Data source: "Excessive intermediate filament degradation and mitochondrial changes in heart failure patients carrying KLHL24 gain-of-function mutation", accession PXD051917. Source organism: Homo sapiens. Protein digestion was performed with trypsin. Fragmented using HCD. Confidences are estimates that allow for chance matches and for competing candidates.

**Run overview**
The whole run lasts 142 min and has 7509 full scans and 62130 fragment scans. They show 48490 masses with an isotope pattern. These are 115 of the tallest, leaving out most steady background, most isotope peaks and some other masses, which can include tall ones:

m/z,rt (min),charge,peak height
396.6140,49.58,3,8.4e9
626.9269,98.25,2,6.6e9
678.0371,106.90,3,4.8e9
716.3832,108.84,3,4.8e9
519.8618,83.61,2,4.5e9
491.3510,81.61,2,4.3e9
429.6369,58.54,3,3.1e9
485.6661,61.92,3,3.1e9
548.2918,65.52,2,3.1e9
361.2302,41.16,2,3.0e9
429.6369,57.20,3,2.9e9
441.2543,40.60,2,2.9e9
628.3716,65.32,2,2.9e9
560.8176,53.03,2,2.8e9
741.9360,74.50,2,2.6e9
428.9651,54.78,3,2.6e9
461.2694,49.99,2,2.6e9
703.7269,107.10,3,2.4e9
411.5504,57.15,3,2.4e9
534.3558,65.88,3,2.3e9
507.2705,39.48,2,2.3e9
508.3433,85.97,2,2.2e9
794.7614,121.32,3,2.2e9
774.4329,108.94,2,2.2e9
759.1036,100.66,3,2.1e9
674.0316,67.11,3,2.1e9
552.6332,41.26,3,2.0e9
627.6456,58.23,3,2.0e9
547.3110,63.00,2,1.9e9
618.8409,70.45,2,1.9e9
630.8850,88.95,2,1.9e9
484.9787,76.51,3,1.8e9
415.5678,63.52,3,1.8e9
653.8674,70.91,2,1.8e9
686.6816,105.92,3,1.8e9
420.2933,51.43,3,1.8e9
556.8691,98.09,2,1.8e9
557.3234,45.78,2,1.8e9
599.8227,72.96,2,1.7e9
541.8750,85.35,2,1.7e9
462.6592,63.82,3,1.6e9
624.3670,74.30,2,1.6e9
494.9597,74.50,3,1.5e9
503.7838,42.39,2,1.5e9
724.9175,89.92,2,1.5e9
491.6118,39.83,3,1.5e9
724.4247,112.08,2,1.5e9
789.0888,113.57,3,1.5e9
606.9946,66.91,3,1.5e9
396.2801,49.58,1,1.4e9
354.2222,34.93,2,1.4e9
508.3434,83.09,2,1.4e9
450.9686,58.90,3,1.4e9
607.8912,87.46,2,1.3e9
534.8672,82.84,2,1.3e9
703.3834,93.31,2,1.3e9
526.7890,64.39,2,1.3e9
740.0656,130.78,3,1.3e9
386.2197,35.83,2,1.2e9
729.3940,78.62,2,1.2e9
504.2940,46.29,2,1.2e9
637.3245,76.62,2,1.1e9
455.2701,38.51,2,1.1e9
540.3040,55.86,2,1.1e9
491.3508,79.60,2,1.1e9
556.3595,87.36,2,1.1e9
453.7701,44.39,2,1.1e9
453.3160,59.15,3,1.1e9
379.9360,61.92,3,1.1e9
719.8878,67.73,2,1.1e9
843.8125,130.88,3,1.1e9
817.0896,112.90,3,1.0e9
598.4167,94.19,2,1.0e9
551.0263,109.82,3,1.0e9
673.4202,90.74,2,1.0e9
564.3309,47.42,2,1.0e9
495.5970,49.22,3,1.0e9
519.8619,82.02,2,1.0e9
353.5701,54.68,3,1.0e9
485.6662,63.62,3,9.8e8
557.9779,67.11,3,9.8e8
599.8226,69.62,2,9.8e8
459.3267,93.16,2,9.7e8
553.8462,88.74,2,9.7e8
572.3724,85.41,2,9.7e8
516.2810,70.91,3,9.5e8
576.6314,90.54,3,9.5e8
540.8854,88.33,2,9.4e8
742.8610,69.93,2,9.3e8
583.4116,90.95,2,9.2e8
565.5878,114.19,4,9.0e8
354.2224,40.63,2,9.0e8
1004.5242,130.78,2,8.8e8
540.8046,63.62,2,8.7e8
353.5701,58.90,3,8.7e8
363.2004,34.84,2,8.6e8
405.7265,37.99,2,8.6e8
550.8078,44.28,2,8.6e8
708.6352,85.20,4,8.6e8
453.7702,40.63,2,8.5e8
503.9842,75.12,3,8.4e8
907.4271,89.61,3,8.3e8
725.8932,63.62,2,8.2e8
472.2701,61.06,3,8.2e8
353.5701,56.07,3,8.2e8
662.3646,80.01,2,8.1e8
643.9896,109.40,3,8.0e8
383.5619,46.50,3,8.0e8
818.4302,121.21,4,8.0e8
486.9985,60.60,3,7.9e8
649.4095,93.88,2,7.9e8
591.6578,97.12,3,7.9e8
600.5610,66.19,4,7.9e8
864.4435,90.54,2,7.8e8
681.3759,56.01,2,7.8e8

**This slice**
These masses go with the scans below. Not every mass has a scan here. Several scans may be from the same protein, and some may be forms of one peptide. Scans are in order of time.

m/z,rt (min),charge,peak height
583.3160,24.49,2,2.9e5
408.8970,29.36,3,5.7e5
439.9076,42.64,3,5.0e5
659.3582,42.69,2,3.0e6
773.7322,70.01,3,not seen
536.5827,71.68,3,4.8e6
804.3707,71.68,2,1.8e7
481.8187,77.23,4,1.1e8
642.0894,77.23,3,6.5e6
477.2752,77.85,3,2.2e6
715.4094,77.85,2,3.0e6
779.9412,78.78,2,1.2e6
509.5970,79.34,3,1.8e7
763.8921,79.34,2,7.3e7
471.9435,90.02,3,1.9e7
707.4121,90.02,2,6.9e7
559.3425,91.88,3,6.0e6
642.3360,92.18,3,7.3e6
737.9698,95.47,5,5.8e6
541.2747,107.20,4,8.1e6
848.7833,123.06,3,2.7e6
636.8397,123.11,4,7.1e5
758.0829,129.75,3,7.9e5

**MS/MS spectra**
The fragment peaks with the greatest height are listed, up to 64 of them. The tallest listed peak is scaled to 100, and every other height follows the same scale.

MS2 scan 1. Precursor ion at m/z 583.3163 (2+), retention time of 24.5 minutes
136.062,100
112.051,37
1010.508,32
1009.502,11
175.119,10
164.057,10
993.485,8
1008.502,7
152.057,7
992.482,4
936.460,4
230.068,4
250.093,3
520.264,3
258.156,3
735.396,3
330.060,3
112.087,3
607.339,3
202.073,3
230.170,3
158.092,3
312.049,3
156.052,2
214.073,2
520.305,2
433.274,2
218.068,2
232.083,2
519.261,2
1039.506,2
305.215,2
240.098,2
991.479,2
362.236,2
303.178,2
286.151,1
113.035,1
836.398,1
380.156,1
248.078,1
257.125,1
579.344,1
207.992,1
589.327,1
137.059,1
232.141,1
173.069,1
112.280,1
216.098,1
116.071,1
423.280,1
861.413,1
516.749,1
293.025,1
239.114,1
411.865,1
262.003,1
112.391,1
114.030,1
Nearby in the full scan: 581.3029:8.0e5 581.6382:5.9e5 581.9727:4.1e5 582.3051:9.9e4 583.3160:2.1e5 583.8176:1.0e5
Peak identities:
112.09	imm R-NH3
158.09	y1-NH3
175.12	y1
286.15	y2-NH3
303.18	y2
305.22	whole tag
362.24	b1
433.27	b2
520.31	b3
579.34	a4
589.33	b4-H2O
607.34	b4
735.40	b5
Assignment: [TMTpro]-GASSQQQR (high)
From: Zinc finger protein 777 (ZNF777, Q9ULD5)

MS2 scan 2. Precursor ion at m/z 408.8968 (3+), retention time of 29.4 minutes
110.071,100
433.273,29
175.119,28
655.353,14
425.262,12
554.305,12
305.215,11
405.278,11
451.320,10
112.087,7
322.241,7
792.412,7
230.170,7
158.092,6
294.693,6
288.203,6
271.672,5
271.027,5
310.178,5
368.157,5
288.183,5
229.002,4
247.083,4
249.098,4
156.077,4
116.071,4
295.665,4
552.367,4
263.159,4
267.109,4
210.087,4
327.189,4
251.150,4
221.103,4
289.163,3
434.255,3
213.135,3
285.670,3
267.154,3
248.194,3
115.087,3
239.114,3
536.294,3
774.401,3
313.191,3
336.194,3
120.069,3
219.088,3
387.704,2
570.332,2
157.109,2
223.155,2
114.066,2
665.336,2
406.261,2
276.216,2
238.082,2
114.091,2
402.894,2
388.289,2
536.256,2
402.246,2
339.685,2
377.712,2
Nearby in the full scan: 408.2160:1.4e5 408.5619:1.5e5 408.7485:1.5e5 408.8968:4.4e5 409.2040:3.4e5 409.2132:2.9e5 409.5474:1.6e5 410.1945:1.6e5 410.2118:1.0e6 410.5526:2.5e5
Peak identities:
110.07	imm H
112.09	imm R-NH3
157.11	y1-H2O
158.09	y1-NH3
175.12	y1
213.14	y3^2
221.10	internal HT-H2O
223.16	internal HL-CO
239.11	internal HT
249.10	internal EH-H2O
251.15	internal HL
267.11	internal EH
285.67	b2^2
288.20	y2
305.22	whole tag
327.19	b3-H2O^2
336.19	b3^2
368.16	internal HTE
387.70	y6-H2O^2
402.89	p-H2O^3
405.28	a1
425.26	y3
433.27	b1
536.29	y4-H2O
554.31	y4
570.33	b2
655.35	y5
774.40	y6-H2O
792.41	y6
Assignment: [TMTpro]-QHTEHLR (very high)
From: DENN domain-containing protein 5A (DENND5A, Q6IQ26)

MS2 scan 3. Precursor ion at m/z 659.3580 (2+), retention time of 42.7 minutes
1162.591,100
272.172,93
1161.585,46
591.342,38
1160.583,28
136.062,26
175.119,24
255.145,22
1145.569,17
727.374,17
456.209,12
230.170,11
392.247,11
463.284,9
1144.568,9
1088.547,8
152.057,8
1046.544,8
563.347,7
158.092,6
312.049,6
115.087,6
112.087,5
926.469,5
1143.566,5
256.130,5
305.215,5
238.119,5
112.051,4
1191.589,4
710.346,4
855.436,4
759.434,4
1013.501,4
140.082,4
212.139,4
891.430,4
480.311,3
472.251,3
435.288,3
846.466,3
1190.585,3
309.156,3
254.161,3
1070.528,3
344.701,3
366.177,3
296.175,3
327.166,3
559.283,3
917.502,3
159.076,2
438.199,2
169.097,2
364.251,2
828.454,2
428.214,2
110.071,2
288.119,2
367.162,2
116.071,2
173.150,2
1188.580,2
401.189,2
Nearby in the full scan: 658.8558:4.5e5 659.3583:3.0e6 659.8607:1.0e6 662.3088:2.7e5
Peak identities:
112.09	imm R-NH3
158.09	y1-NH3
159.08	internal AS
169.10	internal PA
175.12	y1
238.12	internal PAS-H2O
254.16	y2-H2O
255.15	y2-NH3
256.13	internal PAS
272.17	y2
288.12	internal SAE
305.22	whole tag
327.17	internal PASA
364.25	a1
392.25	b1
435.29	a2
456.21	internal PASAE
463.28	b2
472.25	y4
559.28	y5
563.35	a3
591.34	b3
710.35	y7-NH3
727.37	y7
759.43	b5
828.45	b6-H2O
846.47	b6
855.44	y8
917.50	b7
926.47	y9
1046.54	b8
Assignment: [TMTpro]-SAQPASAEPR (very high)
From: Talin-1 (TLN1, Q9Y490)

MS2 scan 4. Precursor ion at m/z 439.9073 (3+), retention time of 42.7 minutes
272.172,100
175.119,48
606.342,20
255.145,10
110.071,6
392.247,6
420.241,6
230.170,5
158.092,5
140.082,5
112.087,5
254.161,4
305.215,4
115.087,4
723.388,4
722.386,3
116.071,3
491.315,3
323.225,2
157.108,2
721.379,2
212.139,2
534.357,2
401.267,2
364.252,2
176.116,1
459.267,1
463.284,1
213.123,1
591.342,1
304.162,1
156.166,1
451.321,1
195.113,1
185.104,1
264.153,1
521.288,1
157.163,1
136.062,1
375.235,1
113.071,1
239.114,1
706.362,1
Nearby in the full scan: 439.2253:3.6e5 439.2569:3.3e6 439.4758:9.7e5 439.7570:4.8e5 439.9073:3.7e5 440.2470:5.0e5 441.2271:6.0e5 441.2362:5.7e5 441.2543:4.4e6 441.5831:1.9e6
Same neutral mass as scan 3, at another charge and at about the same time. Shared peaks include scan 3's b1, b2, b3, y1 and y2.
Peak identities:
112.09	imm R-NH3
157.11	y1-H2O
158.09	y1-NH3
175.12	y1
254.16	y2-H2O
255.15	y2-NH3
272.17	y2
305.22	whole tag
364.25	a1
392.25	b1
463.28	b2
591.34	b3
Assignment: [TMTpro]-SAQPASAEPR (high)
From: Talin-1 (TLN1, Q9Y490)

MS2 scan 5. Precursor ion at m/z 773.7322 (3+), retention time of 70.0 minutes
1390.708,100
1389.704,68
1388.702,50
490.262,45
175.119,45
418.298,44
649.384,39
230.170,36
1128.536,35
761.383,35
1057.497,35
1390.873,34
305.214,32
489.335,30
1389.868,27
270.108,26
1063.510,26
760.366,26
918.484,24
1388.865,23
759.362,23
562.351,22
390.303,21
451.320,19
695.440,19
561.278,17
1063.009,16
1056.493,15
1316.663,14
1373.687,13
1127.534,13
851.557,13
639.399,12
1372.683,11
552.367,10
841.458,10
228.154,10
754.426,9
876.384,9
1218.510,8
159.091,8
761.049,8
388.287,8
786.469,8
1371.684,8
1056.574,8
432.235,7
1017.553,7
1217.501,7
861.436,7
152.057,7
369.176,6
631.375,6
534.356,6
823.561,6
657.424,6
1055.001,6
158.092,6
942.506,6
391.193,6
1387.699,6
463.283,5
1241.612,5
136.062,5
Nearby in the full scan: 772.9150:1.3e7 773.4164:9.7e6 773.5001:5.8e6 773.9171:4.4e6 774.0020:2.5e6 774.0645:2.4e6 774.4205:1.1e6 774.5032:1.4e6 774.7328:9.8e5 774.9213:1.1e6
Peak identities:
305.21	whole tag
451.32	y1
463.28	b2
534.36	a3
552.37	y2
562.35	b3
631.38	b4-H2O
639.40	y3
649.38	b4
754.43	y4
841.46	y5
918.48	b7
942.51	y6
1017.55	b8
Assignment: [TMTpro]-TGVSPGDVSDSATSDSTK[TMTpro] (high)
From: Rho GTPase-activating protein 21 (ARHGAP21, Q5T5U3)
Another precursor seems to contribute: [TMTpro]-IAPAEGPDVSER, charge 2, m/z 772.92; its peaks: y1 175.12, y3 391.19, b2 489.34, y4 490.26, b4 657.42, y7 759.36, b5 786.47, y10 1056.49, y11 1127.53

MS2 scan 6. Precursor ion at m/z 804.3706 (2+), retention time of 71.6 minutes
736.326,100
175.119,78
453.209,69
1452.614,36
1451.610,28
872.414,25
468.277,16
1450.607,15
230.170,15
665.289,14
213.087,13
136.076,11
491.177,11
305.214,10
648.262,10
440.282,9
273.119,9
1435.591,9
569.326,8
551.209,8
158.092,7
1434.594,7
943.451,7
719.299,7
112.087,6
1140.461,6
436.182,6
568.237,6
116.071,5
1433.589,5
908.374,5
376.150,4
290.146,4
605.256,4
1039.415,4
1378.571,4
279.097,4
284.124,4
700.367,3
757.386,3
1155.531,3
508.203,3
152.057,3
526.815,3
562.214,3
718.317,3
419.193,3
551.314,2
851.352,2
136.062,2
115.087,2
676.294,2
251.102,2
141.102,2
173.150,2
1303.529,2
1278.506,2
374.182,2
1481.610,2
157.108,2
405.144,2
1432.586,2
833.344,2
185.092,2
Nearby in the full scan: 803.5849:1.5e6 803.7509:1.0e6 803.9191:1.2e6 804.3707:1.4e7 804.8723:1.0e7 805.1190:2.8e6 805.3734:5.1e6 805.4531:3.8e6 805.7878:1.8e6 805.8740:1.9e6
Peak identities:
112.09	imm R-NH3
136.08	imm Y
157.11	y1-H2O
158.09	y1-NH3
175.12	y1
185.09	internal PD-CO
213.09	internal PD
251.10	internal DY-CO
273.12	y2-NH3
279.10	internal DY
284.12	internal DAP
290.15	y2
305.21	whole tag
376.15	internal PDY
405.14	internal TMGD
436.18	y3-NH3
440.28	a1
453.21	y3
468.28	b1
491.18	internal PDYD
551.21	y4-NH3
551.31	b2-H2O
568.24	y4
569.33	b2
648.26	y5-NH3
665.29	y5
700.37	b3
718.32	y6-H2O
719.30	y6-NH3
736.33	y6
757.39	b4
833.34	y7-H2O
851.35	y7
872.41	b5
908.37	y8
943.45	b6
1039.42	y9
1140.46	y10
1155.53	b8
Assignment: [TMTpro]-YTMGDAPDYDR (very high)
From: Glutathione S-transferase Mu 2 (GSTM2, P28161) (or a close relative)

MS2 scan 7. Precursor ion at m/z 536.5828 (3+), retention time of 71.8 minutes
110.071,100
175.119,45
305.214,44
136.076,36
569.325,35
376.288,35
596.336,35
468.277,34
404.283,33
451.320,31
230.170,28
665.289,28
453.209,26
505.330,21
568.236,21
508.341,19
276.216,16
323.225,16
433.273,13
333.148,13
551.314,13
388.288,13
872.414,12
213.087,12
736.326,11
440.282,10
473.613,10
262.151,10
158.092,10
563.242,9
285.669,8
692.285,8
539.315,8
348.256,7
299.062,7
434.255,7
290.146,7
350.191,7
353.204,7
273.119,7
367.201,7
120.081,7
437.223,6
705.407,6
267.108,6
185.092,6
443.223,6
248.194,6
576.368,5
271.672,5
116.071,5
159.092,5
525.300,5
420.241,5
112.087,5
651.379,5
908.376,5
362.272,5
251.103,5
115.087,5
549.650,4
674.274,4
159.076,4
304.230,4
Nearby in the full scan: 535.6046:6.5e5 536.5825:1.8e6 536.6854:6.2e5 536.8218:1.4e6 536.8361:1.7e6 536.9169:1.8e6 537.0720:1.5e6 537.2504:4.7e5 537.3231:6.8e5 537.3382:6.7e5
Same neutral mass as scan 6, in a different charge state and at about the same time. Recurring here: scan 6's b5, y1, y2, y3, y4, y5, y6 and y8.
Peak identities:
112.09	imm R-NH3
136.08	imm Y
158.09	y1-NH3
175.12	y1
273.12	y2-NH3
290.15	y2
305.21	whole tag
333.15	y5^2
440.28	a1
453.21	y3
468.28	b1
551.31	b2-H2O
568.24	y4
569.33	b2
665.29	y5
736.33	y6
872.41	b5
908.38	y8
Assignment: [TMTpro]-YTMGDAPDYDR (very high)
From: Glutathione S-transferase Mu 2 (GSTM2, P28161) (or a close relative)

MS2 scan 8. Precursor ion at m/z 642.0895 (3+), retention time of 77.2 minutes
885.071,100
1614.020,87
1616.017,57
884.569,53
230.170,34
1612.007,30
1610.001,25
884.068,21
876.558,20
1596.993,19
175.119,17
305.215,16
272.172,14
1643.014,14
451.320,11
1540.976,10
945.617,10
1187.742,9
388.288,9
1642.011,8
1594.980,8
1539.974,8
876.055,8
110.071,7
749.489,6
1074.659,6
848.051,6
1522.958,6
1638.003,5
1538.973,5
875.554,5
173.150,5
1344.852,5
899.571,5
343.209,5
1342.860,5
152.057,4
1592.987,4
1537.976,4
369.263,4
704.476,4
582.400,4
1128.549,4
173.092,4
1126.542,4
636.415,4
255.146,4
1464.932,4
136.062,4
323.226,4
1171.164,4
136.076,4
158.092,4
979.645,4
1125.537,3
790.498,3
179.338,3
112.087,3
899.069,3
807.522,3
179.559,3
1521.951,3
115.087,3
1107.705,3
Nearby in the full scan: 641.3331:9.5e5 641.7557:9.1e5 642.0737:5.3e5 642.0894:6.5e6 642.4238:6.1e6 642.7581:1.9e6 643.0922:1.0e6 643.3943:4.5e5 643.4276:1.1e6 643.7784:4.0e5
Peak identities:
112.09	imm R-NH3
158.09	y1-NH3
175.12	y1
255.15	y2-NH3
272.17	y2
305.22	whole tag
369.26	b1^2
636.42	p-NH3^3
704.48	y3
945.62	y5
979.65	b3
1074.66	y6
1107.71	b4
1187.74	y7
Assignment: [TMTpro]-K[TMTpro]LEQLK[TMTpro]PR (high)
From: Talin-1 (TLN1, Q9Y490) (or a close relative)

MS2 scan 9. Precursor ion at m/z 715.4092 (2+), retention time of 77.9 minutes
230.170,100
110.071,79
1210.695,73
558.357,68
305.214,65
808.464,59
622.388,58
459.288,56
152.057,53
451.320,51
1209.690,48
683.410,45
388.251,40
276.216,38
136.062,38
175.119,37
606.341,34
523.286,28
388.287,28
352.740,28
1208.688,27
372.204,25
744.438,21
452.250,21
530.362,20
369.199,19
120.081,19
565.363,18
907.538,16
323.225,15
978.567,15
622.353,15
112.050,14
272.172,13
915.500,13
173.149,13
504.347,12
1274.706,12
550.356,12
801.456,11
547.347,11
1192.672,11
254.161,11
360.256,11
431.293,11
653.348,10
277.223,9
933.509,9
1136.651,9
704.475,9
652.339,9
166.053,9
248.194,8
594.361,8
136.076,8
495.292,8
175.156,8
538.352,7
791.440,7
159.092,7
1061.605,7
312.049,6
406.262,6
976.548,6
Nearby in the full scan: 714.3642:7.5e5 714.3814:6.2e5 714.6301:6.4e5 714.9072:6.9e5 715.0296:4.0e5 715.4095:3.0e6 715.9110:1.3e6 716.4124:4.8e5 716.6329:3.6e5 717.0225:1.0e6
Peak identities:
159.09	imm W
305.21	whole tag
451.32	y1
452.25	b1
459.29	b2-CH4SO
495.29	a2
523.29	b2
558.36	b3-CH4SO
565.36	y2
594.36	a3
622.35	b3
622.39	y3
683.41	p-CH4SO^2
744.44	b4-CH4SO
791.44	y4-NH3
801.46	b5-CH4SO
808.46	y4
907.54	y5
915.50	b6-CH4SO
978.57	y6
Assignment: [TMTpro]-M[Oxidation]AVWGNK[TMTpro] (very high)
From: Glutathione S-transferase Mu 2 (GSTM2, P28161) (or a close relative)

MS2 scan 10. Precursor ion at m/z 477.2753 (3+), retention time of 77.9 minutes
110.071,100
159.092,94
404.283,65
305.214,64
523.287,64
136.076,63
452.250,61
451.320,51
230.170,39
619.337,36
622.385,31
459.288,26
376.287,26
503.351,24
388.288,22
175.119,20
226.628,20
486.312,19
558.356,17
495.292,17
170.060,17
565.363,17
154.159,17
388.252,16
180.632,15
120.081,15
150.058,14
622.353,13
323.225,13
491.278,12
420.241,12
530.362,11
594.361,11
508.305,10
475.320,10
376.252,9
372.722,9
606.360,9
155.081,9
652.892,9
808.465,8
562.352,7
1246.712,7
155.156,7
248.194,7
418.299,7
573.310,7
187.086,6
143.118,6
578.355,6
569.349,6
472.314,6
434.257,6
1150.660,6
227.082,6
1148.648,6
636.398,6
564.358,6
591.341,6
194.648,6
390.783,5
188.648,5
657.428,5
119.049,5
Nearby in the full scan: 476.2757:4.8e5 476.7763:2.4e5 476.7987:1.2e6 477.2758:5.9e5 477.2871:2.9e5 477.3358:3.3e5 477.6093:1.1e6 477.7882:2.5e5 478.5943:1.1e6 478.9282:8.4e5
Same neutral mass as scan 9, at another charge and at about the same time. Shared peaks include that scan's b1, b2, b3, y1, y2, y3 and y4.
Peak identities:
159.09	imm W
305.21	whole tag
451.32	y1
452.25	b1
459.29	b2-CH4SO
495.29	a2
523.29	b2
558.36	b3-CH4SO
565.36	y2
594.36	a3
622.35	b3
622.39	y3
808.47	y4
Assignment: [TMTpro]-M[Oxidation]AVWGNK[TMTpro] (very high)
From: Glutathione S-transferase Mu 2 (GSTM2, P28161) (or a close relative)

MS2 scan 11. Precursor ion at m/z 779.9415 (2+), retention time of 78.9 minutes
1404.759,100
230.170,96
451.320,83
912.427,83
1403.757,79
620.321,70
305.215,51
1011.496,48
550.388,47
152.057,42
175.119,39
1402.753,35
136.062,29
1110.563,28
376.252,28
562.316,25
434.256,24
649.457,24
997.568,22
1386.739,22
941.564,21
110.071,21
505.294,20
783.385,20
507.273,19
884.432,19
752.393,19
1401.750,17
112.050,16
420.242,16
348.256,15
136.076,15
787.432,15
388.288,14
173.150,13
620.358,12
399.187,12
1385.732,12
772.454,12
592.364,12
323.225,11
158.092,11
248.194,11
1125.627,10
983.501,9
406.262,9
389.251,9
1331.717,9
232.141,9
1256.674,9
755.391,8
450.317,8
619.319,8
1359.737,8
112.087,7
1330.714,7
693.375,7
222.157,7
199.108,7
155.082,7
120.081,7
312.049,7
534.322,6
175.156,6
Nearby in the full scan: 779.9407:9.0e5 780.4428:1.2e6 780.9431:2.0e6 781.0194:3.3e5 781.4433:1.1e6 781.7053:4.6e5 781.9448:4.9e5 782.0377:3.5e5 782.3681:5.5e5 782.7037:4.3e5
Peak identities:
112.09	imm R-NH3
158.09	y1-NH3
175.12	y1
305.22	whole tag
389.25	y3
406.26	a1
434.26	b1
534.32	a2
562.32	b2
772.45	b4
787.43	y7
997.57	y9
1125.63	y10
Assignment: [TMTpro]-EQPLPTAEITR (high)
From: Zinc finger protein 777 (ZNF777, Q9ULD5)

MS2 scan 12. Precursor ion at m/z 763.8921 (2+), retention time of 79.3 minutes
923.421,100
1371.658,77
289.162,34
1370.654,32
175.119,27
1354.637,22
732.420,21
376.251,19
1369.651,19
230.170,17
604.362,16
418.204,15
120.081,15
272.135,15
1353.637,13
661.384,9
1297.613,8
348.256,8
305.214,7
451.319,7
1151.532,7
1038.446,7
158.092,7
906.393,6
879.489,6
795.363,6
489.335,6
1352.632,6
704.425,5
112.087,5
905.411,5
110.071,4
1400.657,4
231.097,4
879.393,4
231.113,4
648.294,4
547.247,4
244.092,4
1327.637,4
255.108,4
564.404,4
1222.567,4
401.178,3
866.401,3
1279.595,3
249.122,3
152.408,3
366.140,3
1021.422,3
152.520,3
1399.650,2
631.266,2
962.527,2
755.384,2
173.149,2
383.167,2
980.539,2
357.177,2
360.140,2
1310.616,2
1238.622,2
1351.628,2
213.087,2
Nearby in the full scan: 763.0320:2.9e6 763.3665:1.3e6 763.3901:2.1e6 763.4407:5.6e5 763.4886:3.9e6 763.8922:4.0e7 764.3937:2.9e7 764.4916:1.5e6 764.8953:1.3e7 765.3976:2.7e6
Peak identities:
112.09	imm R-NH3
120.08	imm F
158.09	y1-NH3
175.12	y1
213.09	internal TE-H2O
231.10	internal TE
231.11	internal FT-H2O
244.09	internal EN
249.12	internal FT
272.14	y2-NH3
289.16	y2
305.21	whole tag
348.26	a1
357.18	internal LDGA
360.14	internal TEE
376.25	b1
401.18	y3-NH3
418.20	y3
489.34	b2
547.25	y4
604.36	b3
631.27	y5-NH3
648.29	y5
661.38	b4
704.43	a5
732.42	b5
755.38	p-NH3^2
795.36	y6
866.40	y7
879.49	b6
905.41	y8-H2O
906.39	y8-NH3
923.42	y8
962.53	b7-H2O
980.54	b7
1021.42	y9-NH3
1038.45	y9
1151.53	y10
1238.62	b9
Assignment: [TMTpro]-ALDGAFTEENR (very high)
From: Talin-1 (TLN1, Q9Y490)

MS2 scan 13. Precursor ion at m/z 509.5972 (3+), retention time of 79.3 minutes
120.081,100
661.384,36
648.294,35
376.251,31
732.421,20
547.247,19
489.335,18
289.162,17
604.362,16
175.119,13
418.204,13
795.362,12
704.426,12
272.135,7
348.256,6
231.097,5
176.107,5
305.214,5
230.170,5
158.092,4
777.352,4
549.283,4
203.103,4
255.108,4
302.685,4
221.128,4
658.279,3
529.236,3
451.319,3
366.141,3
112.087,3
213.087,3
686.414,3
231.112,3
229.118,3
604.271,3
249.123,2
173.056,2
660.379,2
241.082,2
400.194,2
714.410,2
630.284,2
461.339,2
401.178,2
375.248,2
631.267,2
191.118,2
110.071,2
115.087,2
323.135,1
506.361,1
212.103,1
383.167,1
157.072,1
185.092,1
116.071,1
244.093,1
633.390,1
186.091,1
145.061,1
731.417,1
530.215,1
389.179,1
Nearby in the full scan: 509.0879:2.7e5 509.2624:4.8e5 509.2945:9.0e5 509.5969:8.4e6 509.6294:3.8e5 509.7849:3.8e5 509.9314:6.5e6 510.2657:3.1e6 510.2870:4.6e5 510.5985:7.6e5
Same neutral mass as scan 12, in a different charge state and at about the same time. Shared peaks include that scan's b4, b5, y1, y2, y3, y4, y5 and y6.
Peak identities:
112.09	imm R-NH3
120.08	imm F
145.06	internal DG-CO
158.09	y1-NH3
173.06	internal DG
175.12	y1
203.10	internal TE-CO
213.09	internal TE-H2O
221.13	internal FT-CO
229.12	internal LD
231.10	internal TE
231.11	internal FT-H2O
244.09	internal EN
249.12	internal FT
272.14	y2-NH3
289.16	y2
305.21	whole tag
348.26	a1
376.25	b1
389.18	y6-H2O^2
400.19	y3-H2O
401.18	y3-NH3
418.20	y3
461.34	a2
489.34	b2
529.24	y4-H2O
530.22	y4-NH3
547.25	y4
604.36	b3
630.28	y5-H2O
631.27	y5-NH3
633.39	a4
648.29	y5
661.38	b4
704.43	a5
714.41	b5-H2O
732.42	b5
777.35	y6-H2O
795.36	y6
Assignment: [TMTpro]-ALDGAFTEENR (very high)
From: Talin-1 (TLN1, Q9Y490)

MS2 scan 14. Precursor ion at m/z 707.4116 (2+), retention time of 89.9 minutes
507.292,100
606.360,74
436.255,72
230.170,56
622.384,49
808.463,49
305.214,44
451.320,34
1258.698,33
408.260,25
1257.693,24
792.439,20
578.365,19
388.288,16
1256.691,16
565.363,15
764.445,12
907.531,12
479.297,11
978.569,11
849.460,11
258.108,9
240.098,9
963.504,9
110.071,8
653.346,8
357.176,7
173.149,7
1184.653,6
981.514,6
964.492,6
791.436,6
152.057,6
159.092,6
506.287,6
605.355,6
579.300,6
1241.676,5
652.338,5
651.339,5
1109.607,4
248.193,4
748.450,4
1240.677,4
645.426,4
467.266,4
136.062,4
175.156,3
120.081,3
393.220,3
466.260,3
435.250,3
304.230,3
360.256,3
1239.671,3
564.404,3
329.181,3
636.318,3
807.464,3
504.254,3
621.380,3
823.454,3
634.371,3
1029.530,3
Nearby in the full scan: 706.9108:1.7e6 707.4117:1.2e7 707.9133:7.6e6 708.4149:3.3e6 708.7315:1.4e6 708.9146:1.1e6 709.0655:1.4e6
Compared with scan 9, this peptide measures about 16.00 Da lighter. Recurring here: that scan's y1, y2, y3, y4, y5 and y6. Shifted by that mass: that scan's b1 to 436.26, b2 to 507.29, b3 to 606.36.
Peak identities:
159.09	imm W
305.21	whole tag
408.26	a1
436.26	b1
451.32	y1
479.30	a2
507.29	b2
565.36	y2
578.37	a3
605.36	y3-NH3
606.36	b3
622.38	y3
764.45	a4
791.44	y4-NH3
792.44	b4
808.46	y4
849.46	b5
907.53	y5
963.50	b6
978.57	y6
Assignment: [TMTpro]-MAVWGNK[TMTpro] (very high)
From: Glutathione S-transferase Mu 2 (GSTM2, P28161) (or a close relative)

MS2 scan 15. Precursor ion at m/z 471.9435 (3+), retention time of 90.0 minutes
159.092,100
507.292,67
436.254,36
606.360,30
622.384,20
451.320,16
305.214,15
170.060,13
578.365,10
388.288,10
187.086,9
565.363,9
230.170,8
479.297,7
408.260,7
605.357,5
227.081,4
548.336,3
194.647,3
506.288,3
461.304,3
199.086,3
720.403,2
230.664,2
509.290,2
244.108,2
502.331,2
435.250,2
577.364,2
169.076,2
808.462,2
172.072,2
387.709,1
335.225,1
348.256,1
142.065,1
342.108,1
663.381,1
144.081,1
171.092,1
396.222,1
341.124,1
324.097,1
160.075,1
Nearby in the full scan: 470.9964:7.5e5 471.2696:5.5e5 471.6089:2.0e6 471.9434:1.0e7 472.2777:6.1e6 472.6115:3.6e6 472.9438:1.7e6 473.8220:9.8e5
The same neutral mass as scan 14, in a different charge state and at about the same time. Recurring here: scan 14's b1, b2, b3, y1, y2, y3 and y4.
Peak identities:
159.09	imm W
172.07	internal GN
244.11	internal WG
305.21	whole tag
396.22	y4-NH3^2
408.26	a1
436.25	b1
451.32	y1
479.30	a2
507.29	b2
548.34	y2-NH3
565.36	y2
578.37	a3
605.36	y3-NH3
606.36	b3
622.38	y3
808.46	y4
Assignment: [TMTpro]-MAVWGNK[TMTpro] (very high)
From: Glutathione S-transferase Mu 2 (GSTM2, P28161) (or a close relative)

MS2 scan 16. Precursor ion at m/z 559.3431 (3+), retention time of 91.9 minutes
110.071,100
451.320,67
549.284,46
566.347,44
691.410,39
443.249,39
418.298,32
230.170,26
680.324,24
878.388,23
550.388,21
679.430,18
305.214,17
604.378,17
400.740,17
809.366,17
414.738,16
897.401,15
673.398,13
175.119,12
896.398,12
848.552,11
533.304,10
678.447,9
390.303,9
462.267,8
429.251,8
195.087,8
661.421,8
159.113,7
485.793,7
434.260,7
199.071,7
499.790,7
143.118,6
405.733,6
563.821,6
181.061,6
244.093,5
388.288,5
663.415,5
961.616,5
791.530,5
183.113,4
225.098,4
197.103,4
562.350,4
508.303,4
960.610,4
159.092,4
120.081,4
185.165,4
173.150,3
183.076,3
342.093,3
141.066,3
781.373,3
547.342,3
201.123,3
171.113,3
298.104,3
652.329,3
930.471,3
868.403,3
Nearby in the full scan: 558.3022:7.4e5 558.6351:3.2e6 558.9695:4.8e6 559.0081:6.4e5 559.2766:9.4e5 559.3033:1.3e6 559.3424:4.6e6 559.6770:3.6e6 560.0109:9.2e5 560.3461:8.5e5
Peak identities:
110.07	imm H
143.12	internal GL-CO
159.09	imm W
171.11	internal GL
195.09	internal HG
197.10	internal SH-CO
225.10	internal SH
305.21	whole tag
390.30	a1
405.73	b4-H2O^2
414.74	b4^2
418.30	b1
443.25	b5^2
451.32	y1
499.79	b6^2
550.39	y2
563.82	b7^2
604.38	b2
661.42	y3-NH3
663.42	a3
673.40	b3-H2O
678.45	y3
691.41	b3
791.53	y4
848.55	y5
Assignment: [TMTpro]-IWSHGLQVK[TMTpro] (very high)
From: DENN domain-containing protein 5A (DENND5A, Q6IQ26) (or a close relative)
Another precursor seems to contribute: [TMTpro]-EDMESVLDK[TMTpro], charge 3, m/z 558.64; its peaks: b2 549.28, y2 566.35, y3 679.43, b3 680.32, b4 809.37, b5 896.40

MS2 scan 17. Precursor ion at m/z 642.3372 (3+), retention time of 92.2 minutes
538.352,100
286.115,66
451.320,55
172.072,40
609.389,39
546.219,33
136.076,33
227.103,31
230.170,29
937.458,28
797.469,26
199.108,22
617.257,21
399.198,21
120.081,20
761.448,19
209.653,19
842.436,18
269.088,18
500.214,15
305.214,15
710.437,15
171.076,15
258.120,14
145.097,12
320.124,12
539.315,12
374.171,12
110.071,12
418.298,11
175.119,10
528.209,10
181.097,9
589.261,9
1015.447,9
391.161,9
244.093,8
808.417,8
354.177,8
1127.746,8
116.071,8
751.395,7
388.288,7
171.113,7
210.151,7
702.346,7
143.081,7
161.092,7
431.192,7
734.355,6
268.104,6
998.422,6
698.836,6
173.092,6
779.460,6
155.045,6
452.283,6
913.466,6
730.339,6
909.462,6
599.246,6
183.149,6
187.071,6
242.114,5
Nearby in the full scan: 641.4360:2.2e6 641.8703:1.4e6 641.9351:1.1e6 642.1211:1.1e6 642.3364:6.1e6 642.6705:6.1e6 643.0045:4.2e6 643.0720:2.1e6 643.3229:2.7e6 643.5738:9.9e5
Peak identities:
120.08	imm F
145.10	internal TA-CO
155.05	b2-NH3
172.07	b2
173.09	internal TA
187.07	internal DA
199.11	internal PE-CO
227.10	internal PE
244.09	internal GDA
258.12	a3
268.10	b3-H2O
269.09	b3-NH3
286.12	b3
305.21	whole tag
320.12	internal FGD
374.17	internal PEF
391.16	internal FGDA
399.20	b4
431.19	internal PEFG
451.32	y1
538.35	y2
546.22	internal PEFGD
609.39	y3
617.26	internal PEFGDA
710.44	y4
779.46	y5-H2O
797.47	y5
998.42	b10-NH3
1015.45	b10
Assignment: NGNLPEFGDAISTASK[TMTpro] (very high)
From: Talin-1 (TLN1, Q9Y490)

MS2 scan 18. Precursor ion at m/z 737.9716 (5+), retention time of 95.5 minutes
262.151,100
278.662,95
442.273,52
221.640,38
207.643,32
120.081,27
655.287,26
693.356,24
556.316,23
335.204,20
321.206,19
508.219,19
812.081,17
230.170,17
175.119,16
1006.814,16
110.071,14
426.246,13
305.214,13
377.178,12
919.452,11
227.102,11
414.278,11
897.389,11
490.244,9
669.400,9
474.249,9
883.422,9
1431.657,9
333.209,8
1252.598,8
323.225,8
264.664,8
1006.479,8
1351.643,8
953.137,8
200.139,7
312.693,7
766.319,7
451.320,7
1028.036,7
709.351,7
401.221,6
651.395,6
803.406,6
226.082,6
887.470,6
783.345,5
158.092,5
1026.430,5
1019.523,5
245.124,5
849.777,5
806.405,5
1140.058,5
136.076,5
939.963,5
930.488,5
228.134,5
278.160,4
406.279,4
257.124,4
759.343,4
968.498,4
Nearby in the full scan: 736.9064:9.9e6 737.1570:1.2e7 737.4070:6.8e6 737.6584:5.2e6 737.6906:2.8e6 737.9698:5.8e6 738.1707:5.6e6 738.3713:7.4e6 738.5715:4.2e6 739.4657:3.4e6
Peak identities:
110.07	imm H
120.08	imm F
158.09	y1-NH3
175.12	y1
200.14	internal NL-CO
221.64	b1^2
228.13	internal NL
245.12	y2-NH3
262.15	y2
278.66	b2^2
305.21	whole tag
335.20	b3^2
377.18	y3
414.28	a1
442.27	b1
508.22	y4
556.32	b2
651.40	b3-H2O
655.29	y5
669.40	b3
766.32	y6-NH3
783.35	y6
812.08	b15^3
849.78	b16^3
883.42	y14^2
887.47	b17^3
897.39	y7
930.49	b18^3
953.14	y21^3
968.50	b19^3
1006.48	y22^3
1006.81	y22^3+i
1026.43	y8
1252.60	y10
Assignment: [TMTpro]-HNLC[Carbamidomethyl]GESEK[TMTpro]EQIREDILENQFMDSR (very high)
From: Glutathione S-transferase Mu 2 (GSTM2, P28161)

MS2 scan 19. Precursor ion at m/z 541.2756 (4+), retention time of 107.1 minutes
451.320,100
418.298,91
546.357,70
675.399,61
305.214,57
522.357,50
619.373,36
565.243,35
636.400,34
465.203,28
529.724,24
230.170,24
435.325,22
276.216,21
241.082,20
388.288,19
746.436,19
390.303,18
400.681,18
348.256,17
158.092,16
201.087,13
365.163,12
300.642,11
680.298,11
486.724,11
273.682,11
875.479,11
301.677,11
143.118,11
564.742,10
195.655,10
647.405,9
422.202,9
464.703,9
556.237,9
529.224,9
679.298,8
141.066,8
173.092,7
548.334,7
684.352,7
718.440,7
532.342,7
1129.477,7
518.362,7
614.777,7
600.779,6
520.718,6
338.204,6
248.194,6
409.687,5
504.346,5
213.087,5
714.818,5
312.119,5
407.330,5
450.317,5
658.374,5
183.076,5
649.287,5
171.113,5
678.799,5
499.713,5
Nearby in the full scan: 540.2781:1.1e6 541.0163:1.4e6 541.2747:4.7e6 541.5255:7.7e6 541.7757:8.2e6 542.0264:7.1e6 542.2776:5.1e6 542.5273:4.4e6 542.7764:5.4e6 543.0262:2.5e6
Peak identities:
305.21	whole tag
390.30	a1
418.30	b1
451.32	y1
518.36	a2
546.36	b2
548.33	y2-H2O
647.41	a3
658.37	b3-NH3
675.40	b3
Assignment: [TMTpro]-LQEDAVENDDYDK[TMTpro] (high)
From: Disrupted in schizophrenia 1 protein (DISC1, Q9NRI5)

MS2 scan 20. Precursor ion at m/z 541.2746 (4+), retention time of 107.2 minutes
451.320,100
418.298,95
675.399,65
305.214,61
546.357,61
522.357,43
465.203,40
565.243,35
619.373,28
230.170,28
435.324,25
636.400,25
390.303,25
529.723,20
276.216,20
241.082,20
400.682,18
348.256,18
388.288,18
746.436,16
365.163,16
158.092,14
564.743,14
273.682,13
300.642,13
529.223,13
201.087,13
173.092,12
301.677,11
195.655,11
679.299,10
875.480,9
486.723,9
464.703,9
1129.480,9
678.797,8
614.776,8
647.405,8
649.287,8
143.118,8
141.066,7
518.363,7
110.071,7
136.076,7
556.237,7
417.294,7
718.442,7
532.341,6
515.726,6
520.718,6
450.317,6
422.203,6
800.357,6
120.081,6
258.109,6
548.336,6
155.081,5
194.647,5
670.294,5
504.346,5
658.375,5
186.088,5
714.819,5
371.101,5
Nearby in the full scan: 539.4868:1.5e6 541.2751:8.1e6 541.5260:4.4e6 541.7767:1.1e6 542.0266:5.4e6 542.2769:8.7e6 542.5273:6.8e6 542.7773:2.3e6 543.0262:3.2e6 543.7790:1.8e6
The same precursor as scan 19 and at about the same time. The peaks in common include scan 19's b1, b2, b3 and y1.
Peak identities:
136.08	imm Y
305.21	whole tag
390.30	a1
418.30	b1
451.32	y1
518.36	a2
546.36	b2
548.34	y2-H2O
647.41	a3
658.38	b3-NH3
675.40	b3
800.36	y11-NH3^2
Assignment: [TMTpro]-LQEDAVENDDYDK[TMTpro] (high)
From: Disrupted in schizophrenia 1 protein (DISC1, Q9NRI5)

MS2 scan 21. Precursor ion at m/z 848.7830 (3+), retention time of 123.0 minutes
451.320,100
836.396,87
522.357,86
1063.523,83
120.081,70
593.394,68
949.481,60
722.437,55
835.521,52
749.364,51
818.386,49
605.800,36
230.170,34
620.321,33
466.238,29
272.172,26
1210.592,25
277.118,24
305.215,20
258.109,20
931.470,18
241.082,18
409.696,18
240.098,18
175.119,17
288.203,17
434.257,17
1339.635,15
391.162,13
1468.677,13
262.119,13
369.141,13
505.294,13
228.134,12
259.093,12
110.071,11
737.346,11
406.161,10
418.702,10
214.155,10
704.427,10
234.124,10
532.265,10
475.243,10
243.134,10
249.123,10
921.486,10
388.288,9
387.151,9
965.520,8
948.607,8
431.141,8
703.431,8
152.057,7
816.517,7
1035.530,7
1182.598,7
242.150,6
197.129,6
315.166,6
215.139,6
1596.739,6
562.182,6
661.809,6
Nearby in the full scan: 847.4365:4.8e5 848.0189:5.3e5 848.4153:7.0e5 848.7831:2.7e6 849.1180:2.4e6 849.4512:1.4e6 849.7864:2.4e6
Peak identities:
120.08	imm F
214.16	internal QI-CO
215.14	internal LE-CO
228.13	internal LN
234.12	internal NF-CO
240.10	internal EQ-H2O
241.08	internal EE-H2O
242.15	internal QI
243.13	internal LE
249.12	internal FE-CO
258.11	internal EQ
259.09	internal EE
262.12	internal NF
277.12	internal FE
305.22	whole tag
315.17	internal SLN
369.14	internal EEQ-H2O
387.15	internal EEQ
391.16	internal NFE
406.16	internal FEE
434.26	b1
451.32	y1
505.29	b2
522.36	y2
593.39	y3
620.32	b3
704.43	y4-H2O
722.44	y4
749.36	b4
818.39	b5-H2O
835.52	y5
836.40	b5
921.49	a6
931.47	b6-H2O
948.61	y6
949.48	b6
1035.53	a7
1063.52	b7
1182.60	a8
1210.59	b8
1339.64	b9
1468.68	b10
1596.74	b11
Assignment: [TMTpro]-EADESLNFEEQILEAAK[TMTpro] (very high)
From: Talin-1 (TLN1, Q9Y490)

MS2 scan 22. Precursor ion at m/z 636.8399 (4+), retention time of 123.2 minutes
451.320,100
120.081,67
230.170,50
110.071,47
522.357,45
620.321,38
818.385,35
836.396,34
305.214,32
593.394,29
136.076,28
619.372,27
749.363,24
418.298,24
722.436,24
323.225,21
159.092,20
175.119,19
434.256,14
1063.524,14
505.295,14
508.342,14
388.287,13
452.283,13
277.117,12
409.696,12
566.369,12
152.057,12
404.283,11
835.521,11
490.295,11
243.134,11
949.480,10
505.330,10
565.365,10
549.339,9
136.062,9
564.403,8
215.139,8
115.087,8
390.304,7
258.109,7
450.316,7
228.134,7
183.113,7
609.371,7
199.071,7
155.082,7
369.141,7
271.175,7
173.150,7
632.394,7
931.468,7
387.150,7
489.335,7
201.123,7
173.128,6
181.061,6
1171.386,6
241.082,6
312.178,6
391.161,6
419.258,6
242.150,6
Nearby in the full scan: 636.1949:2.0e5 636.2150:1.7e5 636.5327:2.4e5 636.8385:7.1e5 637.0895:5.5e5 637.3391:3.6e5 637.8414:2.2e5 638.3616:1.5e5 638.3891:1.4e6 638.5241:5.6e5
Same neutral mass as scan 21, at another charge and at about the same time. Shared peaks include scan 21's b5, b6, b7, y1, y2, y3, y4 and y5.
Peak identities:
120.08	imm F
173.13	internal SL-CO
183.11	internal SL-H2O
201.12	internal SL
215.14	internal LE-CO
228.13	internal LN
242.15	internal QI
243.13	internal LE
258.11	internal EQ
277.12	internal FE
305.21	whole tag
369.14	internal EEQ-H2O
387.15	internal EEQ
391.16	internal NFE
434.26	b1
451.32	y1
505.30	b2
505.33	y2-NH3
522.36	y2
593.39	y3
620.32	b3
722.44	y4
749.36	b4
818.39	b5-H2O
835.52	y5
836.40	b5
931.47	b6-H2O
949.48	b6
1063.52	b7
Assignment: [TMTpro]-EADESLNFEEQILEAAK[TMTpro] (very high)
From: Talin-1 (TLN1, Q9Y490)

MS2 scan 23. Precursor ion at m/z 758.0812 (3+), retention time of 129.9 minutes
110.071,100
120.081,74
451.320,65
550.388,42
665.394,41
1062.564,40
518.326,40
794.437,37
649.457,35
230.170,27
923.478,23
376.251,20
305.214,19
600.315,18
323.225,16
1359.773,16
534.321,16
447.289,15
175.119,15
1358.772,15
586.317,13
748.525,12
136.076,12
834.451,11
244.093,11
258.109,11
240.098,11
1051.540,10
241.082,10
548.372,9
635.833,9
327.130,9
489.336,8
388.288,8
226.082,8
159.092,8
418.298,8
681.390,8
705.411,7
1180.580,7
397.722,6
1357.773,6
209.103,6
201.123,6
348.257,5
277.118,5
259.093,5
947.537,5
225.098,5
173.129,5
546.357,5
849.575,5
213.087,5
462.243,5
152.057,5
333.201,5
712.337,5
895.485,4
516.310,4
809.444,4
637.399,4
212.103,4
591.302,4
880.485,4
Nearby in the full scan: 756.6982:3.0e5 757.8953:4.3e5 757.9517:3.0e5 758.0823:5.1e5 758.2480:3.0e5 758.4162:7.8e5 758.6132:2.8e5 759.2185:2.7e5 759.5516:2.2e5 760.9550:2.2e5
Peak identities:
120.08	imm F
173.13	internal TV-CO
201.12	internal TV
226.08	internal EN-H2O
240.10	internal EQ-H2O
241.08	internal EE-H2O
244.09	internal EN
258.11	internal EQ
259.09	internal EE
277.12	internal FE
305.21	whole tag
348.26	a1
376.25	b1
447.29	b2
451.32	y1
518.33	b3
550.39	y2
637.40	a4
649.46	y3
665.39	b4
748.53	y4
794.44	b5
849.58	y5
895.49	a6
923.48	b6
1051.54	b7
1180.58	b8
Assignment: [TMTpro]-AAAFEEQENETVVVK[TMTpro] (very high)
From: Talin-1 (TLN1, Q9Y490)

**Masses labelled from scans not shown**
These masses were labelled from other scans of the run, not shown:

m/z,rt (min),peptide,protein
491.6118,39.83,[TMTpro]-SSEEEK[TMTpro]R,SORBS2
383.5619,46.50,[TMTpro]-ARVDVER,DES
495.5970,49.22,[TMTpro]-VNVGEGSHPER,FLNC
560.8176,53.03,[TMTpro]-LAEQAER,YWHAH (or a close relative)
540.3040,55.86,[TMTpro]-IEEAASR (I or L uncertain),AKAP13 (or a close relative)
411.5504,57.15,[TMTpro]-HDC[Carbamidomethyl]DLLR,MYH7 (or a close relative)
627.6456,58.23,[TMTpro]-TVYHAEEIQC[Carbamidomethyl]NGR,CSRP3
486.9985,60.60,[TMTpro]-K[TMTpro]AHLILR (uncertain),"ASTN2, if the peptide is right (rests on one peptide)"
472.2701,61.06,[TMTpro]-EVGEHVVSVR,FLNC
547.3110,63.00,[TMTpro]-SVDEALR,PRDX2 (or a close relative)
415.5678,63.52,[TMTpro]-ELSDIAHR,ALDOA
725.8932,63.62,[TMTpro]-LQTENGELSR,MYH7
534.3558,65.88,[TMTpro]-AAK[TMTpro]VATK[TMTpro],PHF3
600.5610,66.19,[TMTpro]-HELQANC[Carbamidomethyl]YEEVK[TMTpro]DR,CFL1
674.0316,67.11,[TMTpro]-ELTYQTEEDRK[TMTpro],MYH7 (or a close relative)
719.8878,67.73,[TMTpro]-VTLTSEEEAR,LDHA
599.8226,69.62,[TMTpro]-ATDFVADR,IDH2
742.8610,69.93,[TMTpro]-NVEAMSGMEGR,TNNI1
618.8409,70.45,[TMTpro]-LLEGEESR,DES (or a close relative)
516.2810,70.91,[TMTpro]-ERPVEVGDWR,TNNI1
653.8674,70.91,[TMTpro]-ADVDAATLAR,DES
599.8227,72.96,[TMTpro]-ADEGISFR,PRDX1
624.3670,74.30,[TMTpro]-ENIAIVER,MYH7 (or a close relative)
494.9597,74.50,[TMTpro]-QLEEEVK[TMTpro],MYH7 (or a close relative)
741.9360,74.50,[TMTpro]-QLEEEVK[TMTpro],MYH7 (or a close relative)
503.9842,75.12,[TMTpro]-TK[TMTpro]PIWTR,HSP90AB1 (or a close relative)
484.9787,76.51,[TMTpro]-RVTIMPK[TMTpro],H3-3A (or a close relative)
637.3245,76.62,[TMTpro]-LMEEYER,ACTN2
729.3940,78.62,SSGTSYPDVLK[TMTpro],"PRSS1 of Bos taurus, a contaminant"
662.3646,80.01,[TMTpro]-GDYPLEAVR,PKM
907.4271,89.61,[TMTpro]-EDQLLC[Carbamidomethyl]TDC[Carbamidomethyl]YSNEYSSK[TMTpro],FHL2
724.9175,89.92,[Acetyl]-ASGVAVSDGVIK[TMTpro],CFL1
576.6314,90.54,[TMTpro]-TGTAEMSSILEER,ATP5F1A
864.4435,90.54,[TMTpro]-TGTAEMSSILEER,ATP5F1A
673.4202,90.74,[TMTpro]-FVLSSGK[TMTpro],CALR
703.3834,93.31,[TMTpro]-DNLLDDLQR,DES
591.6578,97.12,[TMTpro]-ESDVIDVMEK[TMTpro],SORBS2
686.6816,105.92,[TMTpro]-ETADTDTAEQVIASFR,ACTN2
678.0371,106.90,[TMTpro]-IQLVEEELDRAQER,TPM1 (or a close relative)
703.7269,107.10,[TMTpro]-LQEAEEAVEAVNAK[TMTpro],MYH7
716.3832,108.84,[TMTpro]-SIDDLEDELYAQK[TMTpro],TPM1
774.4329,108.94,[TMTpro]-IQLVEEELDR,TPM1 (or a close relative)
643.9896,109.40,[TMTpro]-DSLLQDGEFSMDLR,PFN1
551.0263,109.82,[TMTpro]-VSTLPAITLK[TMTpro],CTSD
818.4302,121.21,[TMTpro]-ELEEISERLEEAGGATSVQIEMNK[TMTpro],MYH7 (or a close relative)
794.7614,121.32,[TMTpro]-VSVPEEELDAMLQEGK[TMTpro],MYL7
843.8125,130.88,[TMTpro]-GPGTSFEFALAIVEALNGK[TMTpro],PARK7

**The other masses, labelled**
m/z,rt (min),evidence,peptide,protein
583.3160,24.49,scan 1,[TMTpro]-GASSQQQR,ZNF777
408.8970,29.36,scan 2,[TMTpro]-QHTEHLR,DENND5A
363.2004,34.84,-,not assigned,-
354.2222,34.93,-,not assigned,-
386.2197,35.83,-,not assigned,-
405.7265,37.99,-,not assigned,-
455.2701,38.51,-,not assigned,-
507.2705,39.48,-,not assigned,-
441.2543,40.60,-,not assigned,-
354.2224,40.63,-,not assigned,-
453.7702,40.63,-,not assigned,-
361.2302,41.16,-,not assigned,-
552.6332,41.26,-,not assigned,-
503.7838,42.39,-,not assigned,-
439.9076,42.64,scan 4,[TMTpro]-SAQPASAEPR,TLN1
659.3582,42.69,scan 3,[TMTpro]-SAQPASAEPR,TLN1
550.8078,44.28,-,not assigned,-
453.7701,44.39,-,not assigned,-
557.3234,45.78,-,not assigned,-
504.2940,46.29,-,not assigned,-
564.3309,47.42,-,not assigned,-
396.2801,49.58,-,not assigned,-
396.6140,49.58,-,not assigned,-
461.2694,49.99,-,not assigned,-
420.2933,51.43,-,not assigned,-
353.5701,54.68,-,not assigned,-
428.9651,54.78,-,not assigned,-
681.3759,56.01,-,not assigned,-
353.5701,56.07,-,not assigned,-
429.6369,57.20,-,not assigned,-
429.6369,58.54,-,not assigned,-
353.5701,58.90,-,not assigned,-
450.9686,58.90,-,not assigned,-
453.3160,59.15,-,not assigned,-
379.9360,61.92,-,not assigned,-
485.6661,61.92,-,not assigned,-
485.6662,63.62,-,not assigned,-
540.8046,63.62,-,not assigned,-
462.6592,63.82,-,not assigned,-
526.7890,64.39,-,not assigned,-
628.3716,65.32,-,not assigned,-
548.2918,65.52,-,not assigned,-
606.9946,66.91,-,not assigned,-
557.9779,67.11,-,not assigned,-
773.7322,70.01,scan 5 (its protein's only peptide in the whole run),[TMTpro]-TGVSPGDVSDSATSDSTK[TMTpro],ARHGAP21 (rests on one peptide)
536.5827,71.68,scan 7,[TMTpro]-YTMGDAPDYDR,GSTM2 (or a close relative)
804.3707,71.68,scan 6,[TMTpro]-YTMGDAPDYDR,GSTM2 (or a close relative)
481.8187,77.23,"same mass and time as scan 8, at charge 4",[TMTpro]-K[TMTpro]LEQLK[TMTpro]PR,TLN1 (or a close relative)
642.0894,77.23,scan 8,[TMTpro]-K[TMTpro]LEQLK[TMTpro]PR,TLN1 (or a close relative)
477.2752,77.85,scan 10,[TMTpro]-M[Oxidation]AVWGNK[TMTpro],GSTM2 (or a close relative)
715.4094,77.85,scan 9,[TMTpro]-M[Oxidation]AVWGNK[TMTpro],GSTM2 (or a close relative)
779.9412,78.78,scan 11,[TMTpro]-EQPLPTAEITR,ZNF777
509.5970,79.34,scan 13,[TMTpro]-ALDGAFTEENR,TLN1
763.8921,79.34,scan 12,[TMTpro]-ALDGAFTEENR,TLN1
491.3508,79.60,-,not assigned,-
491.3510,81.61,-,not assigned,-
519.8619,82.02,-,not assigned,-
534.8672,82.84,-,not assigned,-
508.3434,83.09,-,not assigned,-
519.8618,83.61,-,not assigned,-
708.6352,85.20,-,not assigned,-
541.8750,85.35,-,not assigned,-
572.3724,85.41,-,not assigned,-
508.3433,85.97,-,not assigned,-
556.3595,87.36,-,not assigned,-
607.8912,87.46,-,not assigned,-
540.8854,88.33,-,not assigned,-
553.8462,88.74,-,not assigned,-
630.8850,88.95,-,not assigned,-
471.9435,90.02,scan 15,[TMTpro]-MAVWGNK[TMTpro],GSTM2 (or a close relative)
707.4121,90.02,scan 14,[TMTpro]-MAVWGNK[TMTpro],GSTM2 (or a close relative)
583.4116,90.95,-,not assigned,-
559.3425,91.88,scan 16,[TMTpro]-IWSHGLQVK[TMTpro],DENND5A (or a close relative)
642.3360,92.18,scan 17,NGNLPEFGDAISTASK[TMTpro],TLN1
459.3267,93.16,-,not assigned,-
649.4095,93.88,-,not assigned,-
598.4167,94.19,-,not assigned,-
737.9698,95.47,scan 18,[TMTpro]-HNLC[Carbamidomethyl]GESEK[TMTpro]EQIREDILENQFMDSR,GSTM2
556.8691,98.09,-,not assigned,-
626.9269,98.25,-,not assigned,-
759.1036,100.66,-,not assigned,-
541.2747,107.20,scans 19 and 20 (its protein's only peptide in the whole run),[TMTpro]-LQEDAVENDDYDK[TMTpro],DISC1 (rests on one peptide)
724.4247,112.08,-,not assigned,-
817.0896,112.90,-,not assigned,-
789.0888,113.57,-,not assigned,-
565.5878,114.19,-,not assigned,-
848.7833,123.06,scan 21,[TMTpro]-EADESLNFEEQILEAAK[TMTpro],TLN1
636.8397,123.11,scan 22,[TMTpro]-EADESLNFEEQILEAAK[TMTpro],TLN1
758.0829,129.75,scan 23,[TMTpro]-AAAFEEQENETVVVK[TMTpro],TLN1
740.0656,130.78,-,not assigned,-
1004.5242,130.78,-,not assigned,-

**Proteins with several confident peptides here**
- Scans 1 and 11: 2 peptides of Zinc finger protein 777 (ZNF777, Q9ULD5). These scans cover residues 175-185 and 531-538 of its 831 residues.
- Scans 2 and 16: 2 peptides of DENN domain-containing protein 5A (DENND5A, Q6IQ26). These scans cover residues 704-710 and 803-811 of its 1287 residues. 1 of the peptides could also come from a close relative.
- Scans 3, 4, 8, 12, 13, 17, 21, 22 and 23: 6 peptides of Talin-1 (TLN1, Q9Y490). These scans cover residues 625-634, 1416-1431, 1545-1555, 2322-2329, 2334-2350 and 2477-2491 of its 2541 residues. 1 of the peptides could also come from a close relative.
- Scans 6, 7, 9, 10, 14, 15 and 18: 3 peptides of Glutathione S-transferase Mu 2 (GSTM2, P28161). These scans cover residues 33-43, 84-108 and 212-218 of its 218 residues. 2 of the peptides could also come from a close relative.